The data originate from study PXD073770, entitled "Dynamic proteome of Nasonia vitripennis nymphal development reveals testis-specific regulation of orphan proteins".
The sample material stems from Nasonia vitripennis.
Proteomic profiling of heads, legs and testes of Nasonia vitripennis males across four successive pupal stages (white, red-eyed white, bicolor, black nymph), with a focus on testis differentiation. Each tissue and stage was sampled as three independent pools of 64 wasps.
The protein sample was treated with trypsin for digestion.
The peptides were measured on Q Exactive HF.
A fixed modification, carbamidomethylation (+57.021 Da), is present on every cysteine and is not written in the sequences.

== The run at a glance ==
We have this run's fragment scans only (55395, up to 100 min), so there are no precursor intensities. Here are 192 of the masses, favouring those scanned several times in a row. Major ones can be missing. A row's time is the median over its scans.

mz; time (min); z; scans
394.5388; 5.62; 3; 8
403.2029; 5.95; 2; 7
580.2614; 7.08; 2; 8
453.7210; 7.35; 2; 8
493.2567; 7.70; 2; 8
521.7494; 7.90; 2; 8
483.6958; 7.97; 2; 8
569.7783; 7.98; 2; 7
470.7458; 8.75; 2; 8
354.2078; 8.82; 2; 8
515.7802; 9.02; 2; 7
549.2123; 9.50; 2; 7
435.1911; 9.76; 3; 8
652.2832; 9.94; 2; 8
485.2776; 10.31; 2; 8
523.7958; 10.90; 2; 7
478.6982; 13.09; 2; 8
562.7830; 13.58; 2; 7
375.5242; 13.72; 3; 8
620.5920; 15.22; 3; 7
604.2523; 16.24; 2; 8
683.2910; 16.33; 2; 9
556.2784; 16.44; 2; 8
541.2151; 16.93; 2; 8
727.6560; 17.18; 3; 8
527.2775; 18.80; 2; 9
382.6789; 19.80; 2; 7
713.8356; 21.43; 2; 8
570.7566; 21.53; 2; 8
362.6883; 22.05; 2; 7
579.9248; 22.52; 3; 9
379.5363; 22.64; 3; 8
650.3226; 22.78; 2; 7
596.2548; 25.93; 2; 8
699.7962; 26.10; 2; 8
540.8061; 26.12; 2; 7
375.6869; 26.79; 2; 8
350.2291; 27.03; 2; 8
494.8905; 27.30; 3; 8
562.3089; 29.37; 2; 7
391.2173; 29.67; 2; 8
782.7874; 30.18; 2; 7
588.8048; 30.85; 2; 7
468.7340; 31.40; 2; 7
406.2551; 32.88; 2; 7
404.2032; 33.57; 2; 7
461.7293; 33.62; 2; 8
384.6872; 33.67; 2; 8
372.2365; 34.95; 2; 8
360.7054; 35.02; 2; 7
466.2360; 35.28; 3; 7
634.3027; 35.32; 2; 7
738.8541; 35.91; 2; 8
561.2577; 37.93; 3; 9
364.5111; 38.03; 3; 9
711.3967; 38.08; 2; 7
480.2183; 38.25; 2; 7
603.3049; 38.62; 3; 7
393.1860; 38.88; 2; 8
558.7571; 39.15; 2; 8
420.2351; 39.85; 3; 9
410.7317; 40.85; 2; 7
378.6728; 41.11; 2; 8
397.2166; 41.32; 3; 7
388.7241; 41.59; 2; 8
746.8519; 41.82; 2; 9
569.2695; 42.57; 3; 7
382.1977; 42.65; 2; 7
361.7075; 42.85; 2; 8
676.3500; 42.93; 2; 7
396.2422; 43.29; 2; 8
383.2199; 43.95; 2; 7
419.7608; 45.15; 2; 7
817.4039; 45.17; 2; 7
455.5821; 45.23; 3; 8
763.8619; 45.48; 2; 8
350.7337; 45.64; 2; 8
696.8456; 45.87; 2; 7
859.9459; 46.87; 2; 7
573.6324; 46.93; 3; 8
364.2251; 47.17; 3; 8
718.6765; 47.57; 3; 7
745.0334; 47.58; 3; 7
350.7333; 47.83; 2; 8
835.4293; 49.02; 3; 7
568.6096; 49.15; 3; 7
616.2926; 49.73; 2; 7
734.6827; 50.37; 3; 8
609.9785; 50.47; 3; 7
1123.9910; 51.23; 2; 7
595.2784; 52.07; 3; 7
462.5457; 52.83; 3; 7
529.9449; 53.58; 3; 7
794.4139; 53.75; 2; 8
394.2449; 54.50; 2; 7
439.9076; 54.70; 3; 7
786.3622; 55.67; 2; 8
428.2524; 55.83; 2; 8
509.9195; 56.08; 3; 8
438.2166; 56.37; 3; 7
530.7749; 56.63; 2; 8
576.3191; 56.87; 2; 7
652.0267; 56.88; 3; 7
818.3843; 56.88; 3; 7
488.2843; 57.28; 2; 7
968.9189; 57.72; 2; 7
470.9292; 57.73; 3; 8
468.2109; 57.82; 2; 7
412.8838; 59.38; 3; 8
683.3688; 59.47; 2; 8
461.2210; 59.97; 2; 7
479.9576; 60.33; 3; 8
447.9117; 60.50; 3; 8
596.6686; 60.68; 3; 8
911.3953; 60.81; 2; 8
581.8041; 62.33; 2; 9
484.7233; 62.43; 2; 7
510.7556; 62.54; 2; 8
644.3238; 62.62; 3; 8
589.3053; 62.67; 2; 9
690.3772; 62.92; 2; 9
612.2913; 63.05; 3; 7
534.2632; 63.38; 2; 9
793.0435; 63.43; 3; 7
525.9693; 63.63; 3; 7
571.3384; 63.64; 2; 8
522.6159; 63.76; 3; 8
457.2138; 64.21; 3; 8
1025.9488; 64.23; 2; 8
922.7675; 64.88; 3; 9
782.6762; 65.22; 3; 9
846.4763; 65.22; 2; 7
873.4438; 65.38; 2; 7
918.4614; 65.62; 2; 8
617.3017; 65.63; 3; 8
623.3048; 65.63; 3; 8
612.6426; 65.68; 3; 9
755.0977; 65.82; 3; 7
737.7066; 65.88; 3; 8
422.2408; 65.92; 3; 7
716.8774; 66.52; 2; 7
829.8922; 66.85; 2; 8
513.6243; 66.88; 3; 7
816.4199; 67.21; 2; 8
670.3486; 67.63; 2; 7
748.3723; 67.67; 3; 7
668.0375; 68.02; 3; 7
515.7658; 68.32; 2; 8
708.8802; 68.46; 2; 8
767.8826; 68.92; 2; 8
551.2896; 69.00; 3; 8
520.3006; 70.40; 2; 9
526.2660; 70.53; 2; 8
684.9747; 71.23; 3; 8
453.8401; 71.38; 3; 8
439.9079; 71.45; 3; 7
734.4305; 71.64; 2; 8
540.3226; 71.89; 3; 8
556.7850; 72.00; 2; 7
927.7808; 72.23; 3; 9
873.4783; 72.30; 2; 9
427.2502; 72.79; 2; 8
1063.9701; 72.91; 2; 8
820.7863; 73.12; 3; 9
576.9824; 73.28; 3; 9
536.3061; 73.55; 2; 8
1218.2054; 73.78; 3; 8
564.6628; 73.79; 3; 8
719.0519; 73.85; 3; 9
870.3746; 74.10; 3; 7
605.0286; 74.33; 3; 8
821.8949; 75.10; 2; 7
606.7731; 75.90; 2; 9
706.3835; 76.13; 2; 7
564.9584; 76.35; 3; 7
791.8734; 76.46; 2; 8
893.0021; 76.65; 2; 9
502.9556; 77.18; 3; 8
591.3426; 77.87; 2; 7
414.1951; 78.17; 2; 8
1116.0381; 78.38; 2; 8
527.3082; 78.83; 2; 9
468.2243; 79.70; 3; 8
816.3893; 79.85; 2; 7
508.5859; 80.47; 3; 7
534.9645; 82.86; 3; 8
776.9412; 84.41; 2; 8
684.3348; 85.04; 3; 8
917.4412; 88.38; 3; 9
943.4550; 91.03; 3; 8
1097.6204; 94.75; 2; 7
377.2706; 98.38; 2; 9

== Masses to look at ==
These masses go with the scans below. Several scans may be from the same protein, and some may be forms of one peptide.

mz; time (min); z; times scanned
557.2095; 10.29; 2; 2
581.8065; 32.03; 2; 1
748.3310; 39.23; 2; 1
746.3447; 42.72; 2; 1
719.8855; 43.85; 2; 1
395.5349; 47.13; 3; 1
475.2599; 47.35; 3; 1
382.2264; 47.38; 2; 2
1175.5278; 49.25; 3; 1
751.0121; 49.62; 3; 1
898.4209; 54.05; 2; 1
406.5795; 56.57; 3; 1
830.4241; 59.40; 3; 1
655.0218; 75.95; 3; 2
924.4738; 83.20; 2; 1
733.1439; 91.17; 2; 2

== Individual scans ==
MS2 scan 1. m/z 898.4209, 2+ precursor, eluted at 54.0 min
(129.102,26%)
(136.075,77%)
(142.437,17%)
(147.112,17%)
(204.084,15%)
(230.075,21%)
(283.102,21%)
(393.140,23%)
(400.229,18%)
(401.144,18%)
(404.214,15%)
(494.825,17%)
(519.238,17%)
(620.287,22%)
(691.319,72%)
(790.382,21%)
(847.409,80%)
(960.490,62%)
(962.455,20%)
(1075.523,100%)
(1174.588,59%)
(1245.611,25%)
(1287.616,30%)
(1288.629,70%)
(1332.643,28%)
Shortlist: {"ENGYSAVDLGVATDQEK": 0.99}
Peak annotations: 129.102 (y1-H2O) | 136.075 (Y immonium) | 147.112 (y1) | 283.102 (b3-H2O) | 404.214 (y3) | 519.238 (y4) | 620.287 (y5) | 691.319 (y6) | 790.382 (y7) | 847.409 (y8) | 960.490 (y9) | 1075.523 (y10) | 1174.588 (y11) | 1245.611 (y12) | 1332.643 (y13)

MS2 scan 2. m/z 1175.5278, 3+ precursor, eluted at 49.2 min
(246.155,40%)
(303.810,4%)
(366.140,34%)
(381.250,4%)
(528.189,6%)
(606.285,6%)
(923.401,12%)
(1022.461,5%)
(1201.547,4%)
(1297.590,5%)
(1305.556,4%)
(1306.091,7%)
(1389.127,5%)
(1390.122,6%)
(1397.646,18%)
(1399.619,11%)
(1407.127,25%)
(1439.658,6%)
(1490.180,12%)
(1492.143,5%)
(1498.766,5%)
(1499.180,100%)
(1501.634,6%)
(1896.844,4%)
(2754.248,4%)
Shortlist: no reliable match

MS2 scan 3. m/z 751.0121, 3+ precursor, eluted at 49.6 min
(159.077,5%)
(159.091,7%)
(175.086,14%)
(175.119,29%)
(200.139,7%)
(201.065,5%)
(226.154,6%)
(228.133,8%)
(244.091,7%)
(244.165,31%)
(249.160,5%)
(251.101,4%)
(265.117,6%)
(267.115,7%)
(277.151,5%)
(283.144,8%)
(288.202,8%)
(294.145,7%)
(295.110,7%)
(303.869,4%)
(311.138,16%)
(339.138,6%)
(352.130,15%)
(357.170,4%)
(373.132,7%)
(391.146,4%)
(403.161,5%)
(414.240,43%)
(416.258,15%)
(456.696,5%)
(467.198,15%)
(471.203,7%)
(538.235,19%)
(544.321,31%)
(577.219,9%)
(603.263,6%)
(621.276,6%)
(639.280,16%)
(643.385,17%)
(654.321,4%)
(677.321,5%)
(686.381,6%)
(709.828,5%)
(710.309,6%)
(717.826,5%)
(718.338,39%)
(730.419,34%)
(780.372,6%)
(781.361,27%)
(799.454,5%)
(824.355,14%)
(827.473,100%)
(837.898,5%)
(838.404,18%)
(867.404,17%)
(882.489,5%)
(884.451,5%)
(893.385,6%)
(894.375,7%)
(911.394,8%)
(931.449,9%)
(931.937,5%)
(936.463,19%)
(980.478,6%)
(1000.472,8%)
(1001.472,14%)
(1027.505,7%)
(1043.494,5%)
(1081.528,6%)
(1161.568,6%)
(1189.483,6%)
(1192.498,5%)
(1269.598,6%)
Shortlist: {"SSSEWIYESTTLSGNHNNPK": 0.90}
Peak annotations: 159.091 (W immonium) | 226.154 (y2-H2O) | 244.091 (b3-H2O) | 244.165 (y2) | 373.132 (b4-H2O) | 391.146 (b4) | 577.219 (b5) | 780.372 (y7) | 781.361 (y14^2) | 837.898 (y15^2) | 867.404 (y8) | 980.478 (y9) | 1081.528 (y10) | 1269.598 (y12)

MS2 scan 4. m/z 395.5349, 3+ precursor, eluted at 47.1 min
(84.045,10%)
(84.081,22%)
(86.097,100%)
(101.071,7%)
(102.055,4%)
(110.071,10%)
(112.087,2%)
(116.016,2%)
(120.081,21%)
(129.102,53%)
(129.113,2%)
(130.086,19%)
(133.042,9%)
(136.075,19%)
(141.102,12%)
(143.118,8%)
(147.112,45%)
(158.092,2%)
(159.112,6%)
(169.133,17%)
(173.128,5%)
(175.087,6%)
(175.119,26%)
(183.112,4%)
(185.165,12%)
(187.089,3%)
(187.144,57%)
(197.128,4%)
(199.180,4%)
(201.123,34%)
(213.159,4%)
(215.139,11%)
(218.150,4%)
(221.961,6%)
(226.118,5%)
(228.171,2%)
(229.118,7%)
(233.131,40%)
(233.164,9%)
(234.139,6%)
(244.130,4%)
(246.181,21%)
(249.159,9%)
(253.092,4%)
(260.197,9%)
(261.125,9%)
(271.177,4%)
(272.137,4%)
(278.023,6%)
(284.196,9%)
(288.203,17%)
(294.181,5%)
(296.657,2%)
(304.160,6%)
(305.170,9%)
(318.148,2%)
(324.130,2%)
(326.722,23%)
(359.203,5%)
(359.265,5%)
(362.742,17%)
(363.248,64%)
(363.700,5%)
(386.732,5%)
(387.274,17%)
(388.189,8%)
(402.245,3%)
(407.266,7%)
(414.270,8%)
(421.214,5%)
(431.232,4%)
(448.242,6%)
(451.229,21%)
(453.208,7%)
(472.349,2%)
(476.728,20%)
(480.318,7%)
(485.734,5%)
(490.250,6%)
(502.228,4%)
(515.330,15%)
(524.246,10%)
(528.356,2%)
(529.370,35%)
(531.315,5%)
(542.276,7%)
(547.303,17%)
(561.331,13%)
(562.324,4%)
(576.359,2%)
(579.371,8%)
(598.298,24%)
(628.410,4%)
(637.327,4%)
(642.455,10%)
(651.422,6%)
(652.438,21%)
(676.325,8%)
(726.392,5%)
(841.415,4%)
Shortlist: {"TLEDKFFER": 0.99}
Peak annotations: 84.045 (E-H2O immonium) | 84.081 (K-NH3 immonium) | 86.097 (L/I immonium) | 102.055 (E immonium) | 112.087 (R-NH3 immonium) | 120.081 (F immonium) | 129.113 (R immonium) | 158.092 (y1-NH3) | 175.119 (y1) | 187.144 (a2) | 197.128 (b2-H2O) | 215.139 (b2) | 226.118 (y3^2) | 304.160 (y2) | 363.700 (y5^2) | 421.214 (y6^2) | 451.229 (y3) | 476.728 (y7-H2O^2) | 485.734 (y7^2) | 542.276 (y8^2) | 598.298 (y4) | 726.392 (y5) | 841.415 (y6)

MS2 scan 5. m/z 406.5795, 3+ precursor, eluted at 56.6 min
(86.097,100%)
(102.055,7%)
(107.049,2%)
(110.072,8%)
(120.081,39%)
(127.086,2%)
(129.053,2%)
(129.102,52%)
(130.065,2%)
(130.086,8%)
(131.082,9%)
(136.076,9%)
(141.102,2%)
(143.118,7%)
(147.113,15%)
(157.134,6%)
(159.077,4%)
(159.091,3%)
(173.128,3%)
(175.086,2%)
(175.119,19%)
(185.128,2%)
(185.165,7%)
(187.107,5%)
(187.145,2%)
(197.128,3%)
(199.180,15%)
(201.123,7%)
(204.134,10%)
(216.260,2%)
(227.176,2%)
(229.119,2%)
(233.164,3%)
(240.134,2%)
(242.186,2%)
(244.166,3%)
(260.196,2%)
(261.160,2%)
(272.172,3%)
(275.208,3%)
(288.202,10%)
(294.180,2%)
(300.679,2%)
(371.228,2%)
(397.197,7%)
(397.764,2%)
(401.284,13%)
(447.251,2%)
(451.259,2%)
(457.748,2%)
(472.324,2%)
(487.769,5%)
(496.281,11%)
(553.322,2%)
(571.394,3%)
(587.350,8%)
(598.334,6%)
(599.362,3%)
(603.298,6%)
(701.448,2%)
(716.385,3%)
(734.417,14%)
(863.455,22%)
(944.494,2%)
Shortlist: {"IIKEFGELIR": 0.99}
Peak annotations: 86.097 (L/I immonium) | 102.055 (E immonium) | 120.081 (F immonium) | 175.119 (y1) | 199.180 (a2) | 227.176 (b2) | 242.186 (IK internal) | 288.202 (y2) | 294.180 (y5^2) | 371.228 (IKE internal) | 401.284 (y3) | 487.769 (y8-NH3^2) | 496.281 (y8^2) | 587.350 (y5) | 734.417 (y6) | 863.455 (y7)

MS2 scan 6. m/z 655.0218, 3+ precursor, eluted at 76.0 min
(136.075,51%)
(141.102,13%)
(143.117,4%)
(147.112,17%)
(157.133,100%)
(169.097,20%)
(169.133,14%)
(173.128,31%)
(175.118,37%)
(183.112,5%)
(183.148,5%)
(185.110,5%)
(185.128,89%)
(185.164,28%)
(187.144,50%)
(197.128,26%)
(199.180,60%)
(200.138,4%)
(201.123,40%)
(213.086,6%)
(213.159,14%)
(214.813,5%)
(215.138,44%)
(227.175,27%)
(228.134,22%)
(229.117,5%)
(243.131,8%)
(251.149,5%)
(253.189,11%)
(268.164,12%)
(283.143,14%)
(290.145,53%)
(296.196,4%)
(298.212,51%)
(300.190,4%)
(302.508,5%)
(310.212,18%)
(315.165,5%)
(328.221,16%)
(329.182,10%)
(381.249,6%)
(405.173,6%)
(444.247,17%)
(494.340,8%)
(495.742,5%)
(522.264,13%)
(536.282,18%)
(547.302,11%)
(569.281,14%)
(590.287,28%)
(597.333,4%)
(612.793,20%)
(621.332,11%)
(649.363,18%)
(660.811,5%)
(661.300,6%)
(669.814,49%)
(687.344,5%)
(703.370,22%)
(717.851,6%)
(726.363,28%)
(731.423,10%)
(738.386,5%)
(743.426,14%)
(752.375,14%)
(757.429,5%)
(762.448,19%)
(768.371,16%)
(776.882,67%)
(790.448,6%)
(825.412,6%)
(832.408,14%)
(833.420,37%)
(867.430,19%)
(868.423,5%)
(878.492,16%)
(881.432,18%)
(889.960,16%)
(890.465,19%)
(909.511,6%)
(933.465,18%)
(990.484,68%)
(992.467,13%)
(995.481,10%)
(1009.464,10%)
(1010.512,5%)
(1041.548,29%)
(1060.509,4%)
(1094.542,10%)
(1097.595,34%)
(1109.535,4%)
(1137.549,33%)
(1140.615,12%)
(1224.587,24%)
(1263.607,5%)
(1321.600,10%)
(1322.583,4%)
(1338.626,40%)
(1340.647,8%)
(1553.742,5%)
Shortlist: {"AIIITINSFGTELGKDDR": 0.99}
Peak annotations: 157.133 (a2) | 175.118 (y1) | 185.128 (b2) | 187.144 (IT-CO internal) | 197.128 (IT-H2O internal) | 199.180 (II-CO internal) | 200.138 (IN-CO internal) | 215.138 (IT internal) | 227.175 (II internal) | 228.134 (IN internal) | 243.131 (EL internal) | 290.145 (y2) | 298.212 (b3) | 310.212 (IIT-H2O internal) | 315.165 (INS internal) | 328.221 (IIT internal) | 329.182 (TIN internal) | 405.173 (y3) | 495.742 (y9^2) | 569.281 (y10^2) | 590.287 (y5) | 612.793 (y11^2) | 660.811 (y12-H2O^2) | 661.300 (y12-NH3^2) | 669.814 (y12^2) | 703.370 (y6) | 717.851 (y13-NH3^2) | 726.363 (y13^2) | 768.371 (y14-NH3^2) | 776.882 (y14^2) | 832.408 (y7) | 833.420 (y15^2) | 889.960 (y16^2) | 890.465 (y16^2+i) | 933.465 (y8) | 990.484 (y9) | 1137.549 (y10) | 1224.587 (y11) | 1321.600 (y12-NH3) | 1338.626 (y12)
Likely co-fragmented peptide: IVSTFIIPYTR [z=2] - 213.159 (b2) | 300.190 (b3) | 536.282 (y4) | 649.363 (y5) | 762.448 (y6) | 909.511 (y7) | 1097.595 (y9)

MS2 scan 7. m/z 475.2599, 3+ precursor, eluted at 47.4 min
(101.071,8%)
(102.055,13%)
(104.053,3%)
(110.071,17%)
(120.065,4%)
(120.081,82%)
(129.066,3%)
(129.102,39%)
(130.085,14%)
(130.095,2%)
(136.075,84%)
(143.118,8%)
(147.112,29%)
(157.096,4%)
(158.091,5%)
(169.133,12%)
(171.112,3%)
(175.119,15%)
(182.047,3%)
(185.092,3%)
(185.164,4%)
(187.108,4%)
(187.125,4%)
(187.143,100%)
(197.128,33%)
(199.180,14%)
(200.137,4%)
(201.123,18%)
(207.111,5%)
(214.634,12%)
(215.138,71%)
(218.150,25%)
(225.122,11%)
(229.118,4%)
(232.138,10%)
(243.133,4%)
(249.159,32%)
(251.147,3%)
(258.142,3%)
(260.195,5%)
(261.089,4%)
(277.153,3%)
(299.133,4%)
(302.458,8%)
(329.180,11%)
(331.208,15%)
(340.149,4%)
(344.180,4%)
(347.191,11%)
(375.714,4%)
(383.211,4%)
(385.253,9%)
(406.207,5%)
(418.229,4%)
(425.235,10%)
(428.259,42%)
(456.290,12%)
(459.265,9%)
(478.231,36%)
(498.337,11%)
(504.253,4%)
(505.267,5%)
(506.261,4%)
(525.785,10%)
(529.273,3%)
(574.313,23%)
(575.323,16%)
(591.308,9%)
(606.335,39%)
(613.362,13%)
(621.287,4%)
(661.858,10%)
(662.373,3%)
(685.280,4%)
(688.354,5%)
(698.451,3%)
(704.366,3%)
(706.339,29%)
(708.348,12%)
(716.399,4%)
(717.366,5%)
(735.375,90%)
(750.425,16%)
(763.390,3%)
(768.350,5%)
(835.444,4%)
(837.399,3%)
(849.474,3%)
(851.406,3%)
Shortlist: {"LYPSNVHDLPIR": 0.99}
Peak annotations: 110.071 (H immonium) | 136.075 (Y immonium) | 158.091 (y1-NH3) | 175.119 (y1) | 249.159 (a2) | 277.153 (b2) | 375.714 (y6^2) | 383.211 (y10^3) | 385.253 (y3) | 406.207 (b7^2) | 498.337 (y4) | 525.785 (y9^2) | 574.313 (y10^2) | 613.362 (y5) | 750.425 (y6)
Likely co-fragmented peptide: TLEFQVGR [z=2] - 215.138 (b2) | 232.138 (y2) | 331.208 (y3) | 344.180 (b3) | 459.265 (y4) | 606.335 (y5) | 735.375 (y6)

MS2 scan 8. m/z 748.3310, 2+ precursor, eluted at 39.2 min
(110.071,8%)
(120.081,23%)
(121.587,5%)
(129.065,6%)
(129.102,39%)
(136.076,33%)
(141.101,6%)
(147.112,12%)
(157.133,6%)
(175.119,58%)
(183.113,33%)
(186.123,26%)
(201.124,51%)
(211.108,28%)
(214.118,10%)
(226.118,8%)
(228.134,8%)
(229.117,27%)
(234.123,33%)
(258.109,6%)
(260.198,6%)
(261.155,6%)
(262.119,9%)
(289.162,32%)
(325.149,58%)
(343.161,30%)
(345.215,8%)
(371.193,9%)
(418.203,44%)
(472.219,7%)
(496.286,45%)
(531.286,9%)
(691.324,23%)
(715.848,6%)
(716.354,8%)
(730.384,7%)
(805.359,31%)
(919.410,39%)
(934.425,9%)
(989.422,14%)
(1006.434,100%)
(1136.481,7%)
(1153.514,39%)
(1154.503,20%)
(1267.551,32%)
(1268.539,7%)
Shortlist: {"EVNFSNNCIENR": 0.99}
Peak annotations: 120.081 (F immonium) | 175.119 (y1) | 186.123 (VN-CO internal) | 201.124 (a2) | 211.108 (b2-H2O) | 214.118 (VN internal) | 229.117 (b2) | 234.123 (NF-CO internal) | 262.119 (NF internal) | 289.162 (y2) | 325.149 (b3-H2O) | 343.161 (b3) | 418.203 (y3) | 472.219 (b4-H2O) | 531.286 (y4) | 691.324 (y5) | 805.359 (b7) | 919.410 (y7) | 989.422 (y8-NH3) | 1006.434 (y8) | 1136.481 (y9-NH3) | 1153.514 (y9) | 1267.551 (y10)

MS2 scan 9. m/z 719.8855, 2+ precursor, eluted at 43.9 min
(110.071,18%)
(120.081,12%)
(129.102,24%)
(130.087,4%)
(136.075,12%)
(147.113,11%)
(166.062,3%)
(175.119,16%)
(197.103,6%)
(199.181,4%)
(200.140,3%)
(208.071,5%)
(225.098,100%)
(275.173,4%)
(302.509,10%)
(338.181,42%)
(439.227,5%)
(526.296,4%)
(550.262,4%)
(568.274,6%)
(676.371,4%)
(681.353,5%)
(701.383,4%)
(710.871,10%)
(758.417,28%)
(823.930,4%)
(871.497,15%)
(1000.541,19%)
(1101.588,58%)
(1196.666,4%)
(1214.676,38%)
Shortlist: {"SHLTEIGNGEILR": 0.99}
Peak annotations: 110.071 (H immonium) | 175.119 (y1) | 197.103 (a2) | 225.098 (b2) | 338.181 (b3) | 439.227 (b4) | 550.262 (b5-H2O) | 568.274 (b5) | 676.371 (y12^2) | 681.353 (b6) | 701.383 (y6) | 710.871 (prec-H2O^2) | 758.417 (y7) | 871.497 (y8) | 1000.541 (y9) | 1101.588 (y10) | 1196.666 (y11-H2O) | 1214.676 (y11)

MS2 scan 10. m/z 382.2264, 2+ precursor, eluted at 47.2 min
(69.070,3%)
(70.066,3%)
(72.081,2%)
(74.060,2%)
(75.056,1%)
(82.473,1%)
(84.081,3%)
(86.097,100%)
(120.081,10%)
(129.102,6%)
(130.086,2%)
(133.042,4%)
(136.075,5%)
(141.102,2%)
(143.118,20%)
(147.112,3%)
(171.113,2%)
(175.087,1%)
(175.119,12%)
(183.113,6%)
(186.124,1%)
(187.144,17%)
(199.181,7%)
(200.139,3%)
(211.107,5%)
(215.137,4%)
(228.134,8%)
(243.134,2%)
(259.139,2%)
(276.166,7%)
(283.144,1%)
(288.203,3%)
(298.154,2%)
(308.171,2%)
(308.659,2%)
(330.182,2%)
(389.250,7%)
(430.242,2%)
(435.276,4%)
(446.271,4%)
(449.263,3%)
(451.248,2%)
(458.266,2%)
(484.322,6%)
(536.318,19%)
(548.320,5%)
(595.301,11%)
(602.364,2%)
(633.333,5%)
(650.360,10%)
Shortlist: {"LGFGLTR": 0.99}
Peak annotations: 74.060 (T immonium) | 86.097 (L/I immonium) | 120.081 (F immonium) | 143.118 (a2) | 171.113 (b2) | 175.119 (y1) | 187.144 (LT-CO internal) | 215.137 (LT internal) | 259.139 (y2-NH3) | 276.166 (y2) | 389.250 (y3) | 446.271 (y4) | 633.333 (y6-NH3) | 650.360 (y6)

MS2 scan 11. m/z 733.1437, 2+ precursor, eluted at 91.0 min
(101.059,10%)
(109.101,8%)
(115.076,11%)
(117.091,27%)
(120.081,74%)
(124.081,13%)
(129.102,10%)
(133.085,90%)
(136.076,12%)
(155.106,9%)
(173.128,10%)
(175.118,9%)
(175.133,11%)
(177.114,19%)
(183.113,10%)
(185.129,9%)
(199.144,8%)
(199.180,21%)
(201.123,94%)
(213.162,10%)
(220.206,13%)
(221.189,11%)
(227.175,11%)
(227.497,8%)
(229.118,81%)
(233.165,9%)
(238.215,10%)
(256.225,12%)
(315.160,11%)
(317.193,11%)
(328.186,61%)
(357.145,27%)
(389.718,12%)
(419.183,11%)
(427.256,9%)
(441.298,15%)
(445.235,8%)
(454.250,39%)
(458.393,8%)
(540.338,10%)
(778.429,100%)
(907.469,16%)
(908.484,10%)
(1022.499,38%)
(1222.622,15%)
Shortlist: unassigned

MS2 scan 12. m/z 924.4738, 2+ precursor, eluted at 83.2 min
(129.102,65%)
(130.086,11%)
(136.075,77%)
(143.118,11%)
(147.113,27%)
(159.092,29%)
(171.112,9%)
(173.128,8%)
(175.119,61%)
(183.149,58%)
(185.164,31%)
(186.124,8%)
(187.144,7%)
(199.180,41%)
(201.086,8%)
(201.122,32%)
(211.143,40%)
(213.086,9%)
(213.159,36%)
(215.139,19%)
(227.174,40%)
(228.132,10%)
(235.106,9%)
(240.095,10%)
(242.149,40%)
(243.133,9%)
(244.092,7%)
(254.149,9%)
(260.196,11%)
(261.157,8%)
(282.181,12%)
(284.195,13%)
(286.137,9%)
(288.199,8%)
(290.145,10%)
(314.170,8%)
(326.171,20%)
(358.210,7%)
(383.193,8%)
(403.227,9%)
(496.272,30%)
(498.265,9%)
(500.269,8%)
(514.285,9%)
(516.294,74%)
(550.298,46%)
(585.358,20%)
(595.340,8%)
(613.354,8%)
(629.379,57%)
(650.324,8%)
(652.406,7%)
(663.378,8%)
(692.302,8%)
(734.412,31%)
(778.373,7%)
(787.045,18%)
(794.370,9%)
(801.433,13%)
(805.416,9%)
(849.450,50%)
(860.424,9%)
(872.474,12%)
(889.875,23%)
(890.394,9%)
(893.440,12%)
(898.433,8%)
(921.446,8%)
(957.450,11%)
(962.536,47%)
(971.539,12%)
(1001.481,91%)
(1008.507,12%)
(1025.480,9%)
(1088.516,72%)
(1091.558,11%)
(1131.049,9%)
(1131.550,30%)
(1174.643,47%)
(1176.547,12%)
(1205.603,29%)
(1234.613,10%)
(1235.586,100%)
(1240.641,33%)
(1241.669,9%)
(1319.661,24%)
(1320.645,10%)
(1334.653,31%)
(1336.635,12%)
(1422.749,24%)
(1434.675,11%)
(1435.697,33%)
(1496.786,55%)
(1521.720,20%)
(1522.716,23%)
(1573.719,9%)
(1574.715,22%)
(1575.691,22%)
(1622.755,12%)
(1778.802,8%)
Shortlist: {"VLAETVFSPCDLPPFR": 0.99}
Peak annotations: 175.119 (y1) | 185.164 (a2) | 213.159 (b2) | 284.195 (b3) | 314.170 (LAE internal) | 326.171 (DLP internal) | 496.272 (b5-H2O) | 514.285 (b5) | 516.294 (y4) | 585.358 (a6) | 595.340 (b6-H2O) | 613.354 (b6) | 629.379 (y5) | 1001.481 (y8) | 1088.516 (y9) | 1235.586 (y10) | 1334.653 (y11) | 1435.697 (y12)

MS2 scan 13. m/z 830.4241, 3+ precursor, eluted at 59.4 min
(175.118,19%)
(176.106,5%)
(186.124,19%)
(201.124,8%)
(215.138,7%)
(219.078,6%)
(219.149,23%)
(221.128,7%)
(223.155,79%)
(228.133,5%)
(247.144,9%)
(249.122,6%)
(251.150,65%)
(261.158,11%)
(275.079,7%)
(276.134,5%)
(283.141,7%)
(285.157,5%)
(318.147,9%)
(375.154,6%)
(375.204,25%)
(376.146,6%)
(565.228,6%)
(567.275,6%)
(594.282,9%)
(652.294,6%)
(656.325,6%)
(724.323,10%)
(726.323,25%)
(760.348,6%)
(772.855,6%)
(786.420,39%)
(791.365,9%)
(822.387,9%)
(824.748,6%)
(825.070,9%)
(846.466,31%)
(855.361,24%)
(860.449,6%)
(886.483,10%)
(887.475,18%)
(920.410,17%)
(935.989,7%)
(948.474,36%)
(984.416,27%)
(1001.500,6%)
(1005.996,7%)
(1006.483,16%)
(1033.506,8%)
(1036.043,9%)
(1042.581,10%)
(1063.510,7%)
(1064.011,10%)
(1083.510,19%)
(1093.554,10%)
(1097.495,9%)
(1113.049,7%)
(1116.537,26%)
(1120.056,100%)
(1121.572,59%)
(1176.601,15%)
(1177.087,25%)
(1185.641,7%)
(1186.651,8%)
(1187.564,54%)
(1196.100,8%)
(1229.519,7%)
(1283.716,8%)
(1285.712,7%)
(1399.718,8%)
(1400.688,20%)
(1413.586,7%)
Shortlist: {"HILDDQRPDNENPVGILTASER": 0.90}
Peak annotations: 175.118 (y1) | 215.138 (LT internal) | 223.155 (a2) | 251.150 (b2) | 594.282 (b5) | 724.323 (b12^2) | 772.855 (b13^2) | 822.387 (b14^2) | 824.748 (prec-NH3^3) | 846.466 (y8) | 860.449 (b7-H2O) | 948.474 (y17^2) | 1005.996 (y18^2) | 1042.581 (y10) | 1063.510 (y19^2) | 1064.011 (y19^2+i) | 1093.554 (b20^2) | 1120.056 (y20^2) | 1176.601 (y21^2) | 1187.564 (b10-NH3) | 1399.718 (y13)
Likely co-fragmented peptide: IFNVADNTPATCPLK [z=2] - 261.158 (b2) | 375.204 (b3) | 786.420 (y7) | 1001.500 (y9) | 1116.537 (y10) | 1400.688 (y13)

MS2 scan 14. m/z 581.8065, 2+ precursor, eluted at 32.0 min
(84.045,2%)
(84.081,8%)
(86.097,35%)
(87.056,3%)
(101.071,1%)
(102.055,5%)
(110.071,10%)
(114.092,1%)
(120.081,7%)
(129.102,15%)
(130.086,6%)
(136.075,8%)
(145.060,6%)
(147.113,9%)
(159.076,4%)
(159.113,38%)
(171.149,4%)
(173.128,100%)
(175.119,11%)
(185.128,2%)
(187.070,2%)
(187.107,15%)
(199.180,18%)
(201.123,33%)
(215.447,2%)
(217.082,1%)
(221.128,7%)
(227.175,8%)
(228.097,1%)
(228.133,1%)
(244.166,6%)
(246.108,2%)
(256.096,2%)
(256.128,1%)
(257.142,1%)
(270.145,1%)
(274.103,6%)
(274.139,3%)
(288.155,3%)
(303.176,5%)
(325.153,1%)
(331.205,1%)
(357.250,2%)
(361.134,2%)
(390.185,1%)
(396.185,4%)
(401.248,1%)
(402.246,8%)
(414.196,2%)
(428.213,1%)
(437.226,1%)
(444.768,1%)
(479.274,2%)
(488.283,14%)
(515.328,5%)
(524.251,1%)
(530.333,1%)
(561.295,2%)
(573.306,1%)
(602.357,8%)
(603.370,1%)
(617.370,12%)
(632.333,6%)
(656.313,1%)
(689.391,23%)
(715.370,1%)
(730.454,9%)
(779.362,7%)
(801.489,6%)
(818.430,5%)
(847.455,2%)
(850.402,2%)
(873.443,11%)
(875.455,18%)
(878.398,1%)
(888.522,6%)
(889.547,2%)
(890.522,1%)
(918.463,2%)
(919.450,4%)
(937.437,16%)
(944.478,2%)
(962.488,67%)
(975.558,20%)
Shortlist: {"SISGESSLVQR": 0.99}
Peak annotations: 84.045 (E-H2O immonium) | 86.097 (L/I immonium) | 101.071 (Q immonium) | 102.055 (E immonium) | 145.060 (SG internal) | 159.076 (GE-CO internal) | 173.128 (a2) | 175.119 (y1) | 187.070 (GE internal) | 201.123 (b2) | 217.082 (ES internal) | 228.133 (VQ internal) | 270.145 (b3-H2O) | 274.103 (SGE internal) | 288.155 (b3) | 303.176 (y2) | 361.134 (SGES internal) | 402.246 (y3) | 515.328 (y4) | 602.357 (y5) | 689.391 (y6) | 818.430 (y7) | 875.455 (y8) | 944.478 (y9-H2O) | 962.488 (y9)
Likely co-fragmented peptide: ILSAM(ox)ATEGVR [z=2] - 227.175 (b2) | 331.205 (y3) | 561.295 (y5) | 632.333 (y6) | 850.402 (y8) | 937.437 (y9)

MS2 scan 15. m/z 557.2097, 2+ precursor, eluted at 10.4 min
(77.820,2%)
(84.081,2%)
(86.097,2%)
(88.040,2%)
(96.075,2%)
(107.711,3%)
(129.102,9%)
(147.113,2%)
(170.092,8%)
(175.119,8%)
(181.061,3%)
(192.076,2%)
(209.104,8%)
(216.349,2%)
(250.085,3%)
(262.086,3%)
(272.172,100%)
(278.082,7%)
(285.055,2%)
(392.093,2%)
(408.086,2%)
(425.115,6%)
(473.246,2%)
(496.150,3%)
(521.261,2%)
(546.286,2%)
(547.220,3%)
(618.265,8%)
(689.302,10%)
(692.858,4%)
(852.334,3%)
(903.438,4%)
Shortlist: none found

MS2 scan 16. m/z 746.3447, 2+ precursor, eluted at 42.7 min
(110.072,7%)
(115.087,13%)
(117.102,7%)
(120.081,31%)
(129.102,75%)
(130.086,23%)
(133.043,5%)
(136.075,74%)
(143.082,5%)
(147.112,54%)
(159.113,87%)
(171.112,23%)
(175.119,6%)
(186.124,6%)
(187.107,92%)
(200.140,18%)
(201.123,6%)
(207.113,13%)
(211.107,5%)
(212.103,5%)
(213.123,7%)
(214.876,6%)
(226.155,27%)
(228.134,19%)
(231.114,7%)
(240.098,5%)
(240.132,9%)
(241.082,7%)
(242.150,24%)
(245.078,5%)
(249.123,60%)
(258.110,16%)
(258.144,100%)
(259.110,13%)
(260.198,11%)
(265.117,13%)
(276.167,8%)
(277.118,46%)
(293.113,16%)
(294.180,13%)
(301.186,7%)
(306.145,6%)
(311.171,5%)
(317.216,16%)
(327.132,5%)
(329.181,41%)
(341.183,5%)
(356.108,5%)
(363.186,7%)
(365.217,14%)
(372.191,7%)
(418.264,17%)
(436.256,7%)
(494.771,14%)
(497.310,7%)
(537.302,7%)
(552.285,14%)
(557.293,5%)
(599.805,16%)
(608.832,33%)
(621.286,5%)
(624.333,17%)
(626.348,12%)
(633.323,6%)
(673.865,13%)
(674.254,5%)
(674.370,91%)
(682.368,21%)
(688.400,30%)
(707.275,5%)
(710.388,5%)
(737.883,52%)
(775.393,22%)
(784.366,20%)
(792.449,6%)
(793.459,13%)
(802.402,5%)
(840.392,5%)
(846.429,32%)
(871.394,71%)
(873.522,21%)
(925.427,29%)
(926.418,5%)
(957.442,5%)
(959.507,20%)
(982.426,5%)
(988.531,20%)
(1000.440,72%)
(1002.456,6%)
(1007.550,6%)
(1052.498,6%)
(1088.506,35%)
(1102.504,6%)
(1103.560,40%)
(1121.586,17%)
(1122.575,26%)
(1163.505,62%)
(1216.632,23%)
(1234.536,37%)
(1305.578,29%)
Shortlist: {"SVAAYESCSTAAFK": 0.99}
Peak annotations: 115.087 (AA-CO internal) | 120.081 (F immonium) | 129.102 (y1-H2O) | 130.086 (y1-NH3) | 133.043 (C(cam) immonium) | 136.075 (Y immonium) | 143.082 (AA internal) | 147.112 (y1) | 159.113 (a2) | 171.112 (VA internal) | 187.107 (b2) | 240.132 (b3-H2O) | 242.150 (VAA internal) | 258.144 (b3) | 265.117 (YE-CO internal) | 293.113 (YE internal) | 294.180 (y2) | 301.186 (a4) | 306.145 (AAY internal) | 311.171 (b4-H2O) | 329.181 (b4) | 365.217 (y3) | 436.256 (y4) | 537.302 (y5) | 621.286 (b6) | 624.333 (y6) | 784.366 (y7) | 871.394 (y8) | 982.426 (y9-H2O) | 1000.440 (y9) | 1163.505 (y10) | 1234.536 (y11) | 1305.578 (y12)
Likely co-fragmented peptide: EFLDDGKGNVTGIK [z=2] - 260.198 (y2) | 277.118 (b2) | 317.216 (y3) | 418.264 (y4) | 688.400 (y7) | 1103.560 (y11)

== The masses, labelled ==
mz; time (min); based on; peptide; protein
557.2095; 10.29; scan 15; no label; -
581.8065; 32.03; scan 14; SISGESSLVQR; Choline/carnitine acyltransferase domain-containing protein (A0A7M7LSA6)
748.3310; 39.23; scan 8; EVNFSNNCIENR; Geranylgeranyl transferase type-2 subunit alpha (A0A7M7GFH1)
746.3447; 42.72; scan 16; SVAAYESCSTAAFK; Choline/carnitine acyltransferase domain-containing protein (A0A7M7LSA6)
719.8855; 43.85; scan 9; SHLTEIGNGEILR; Choline/carnitine acyltransferase domain-containing protein (A0A7M7LSA6)
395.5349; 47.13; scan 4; TLEDKFFER; V-type proton ATPase subunit (A0A7M7G7C4)
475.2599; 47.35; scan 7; LYPSNVHDLPIR; Geranylgeranyl transferase type-2 subunit alpha (A0A7M7GFH1)
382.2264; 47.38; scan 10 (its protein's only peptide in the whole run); LGFGLTR; Uncharacterized protein (A0A7M7H4R3) (rests on one peptide)
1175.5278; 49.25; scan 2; no label; -
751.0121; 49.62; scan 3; SSSEWIYESTTLSGNHNNPK; Geranylgeranyl transferase type-2 subunit alpha (A0A7M7GFH1)
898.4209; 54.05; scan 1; ENGYSAVDLGVATDQEK; MoaB/Mog domain-containing protein (A0A7M7QWC9)
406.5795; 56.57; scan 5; IIKEFGELIR; Geranylgeranyl transferase type-2 subunit alpha (A0A7M7GFH1)
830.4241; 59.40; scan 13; HILDDQRPDNENPVGILTASER; Choline/carnitine acyltransferase domain-containing protein (A0A7M7LSA6)
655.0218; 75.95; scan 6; AIIITINSFGTELGKDDR; V-type proton ATPase subunit (A0A7M7G7C4)
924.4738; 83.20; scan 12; VLAETVFSPCDLPPFR; MoaB/Mog domain-containing protein (A0A7M7QWC9)
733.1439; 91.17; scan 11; no label; -

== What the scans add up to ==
- Scans 1 and 12: 2 peptides of MoaB/Mog domain-containing protein (A0A7M7QWC9). These scans cover residues 243-258 and 426-442 of its 629 residues.
- Scans 3, 5, 7 and 8: 4 peptides of Geranylgeranyl transferase type-2 subunit alpha (A0A7M7GFH1). These scans cover residues 189-200, 320-339, 380-389 and 449-460 of its 548 residues.
- Scans 4 and 6: 2 peptides of V-type proton ATPase subunit (100117789, A0A7M7G7C4). These scans cover residues 217-234 and 286-294 of its 348 residues.
- Scans 9, 13, 14 and 16: 4 peptides of Choline/carnitine acyltransferase domain-containing protein (A0A7M7LSA6). These scans cover residues 281-302, 310-322, 411-421 and 489-502 of its 661 residues.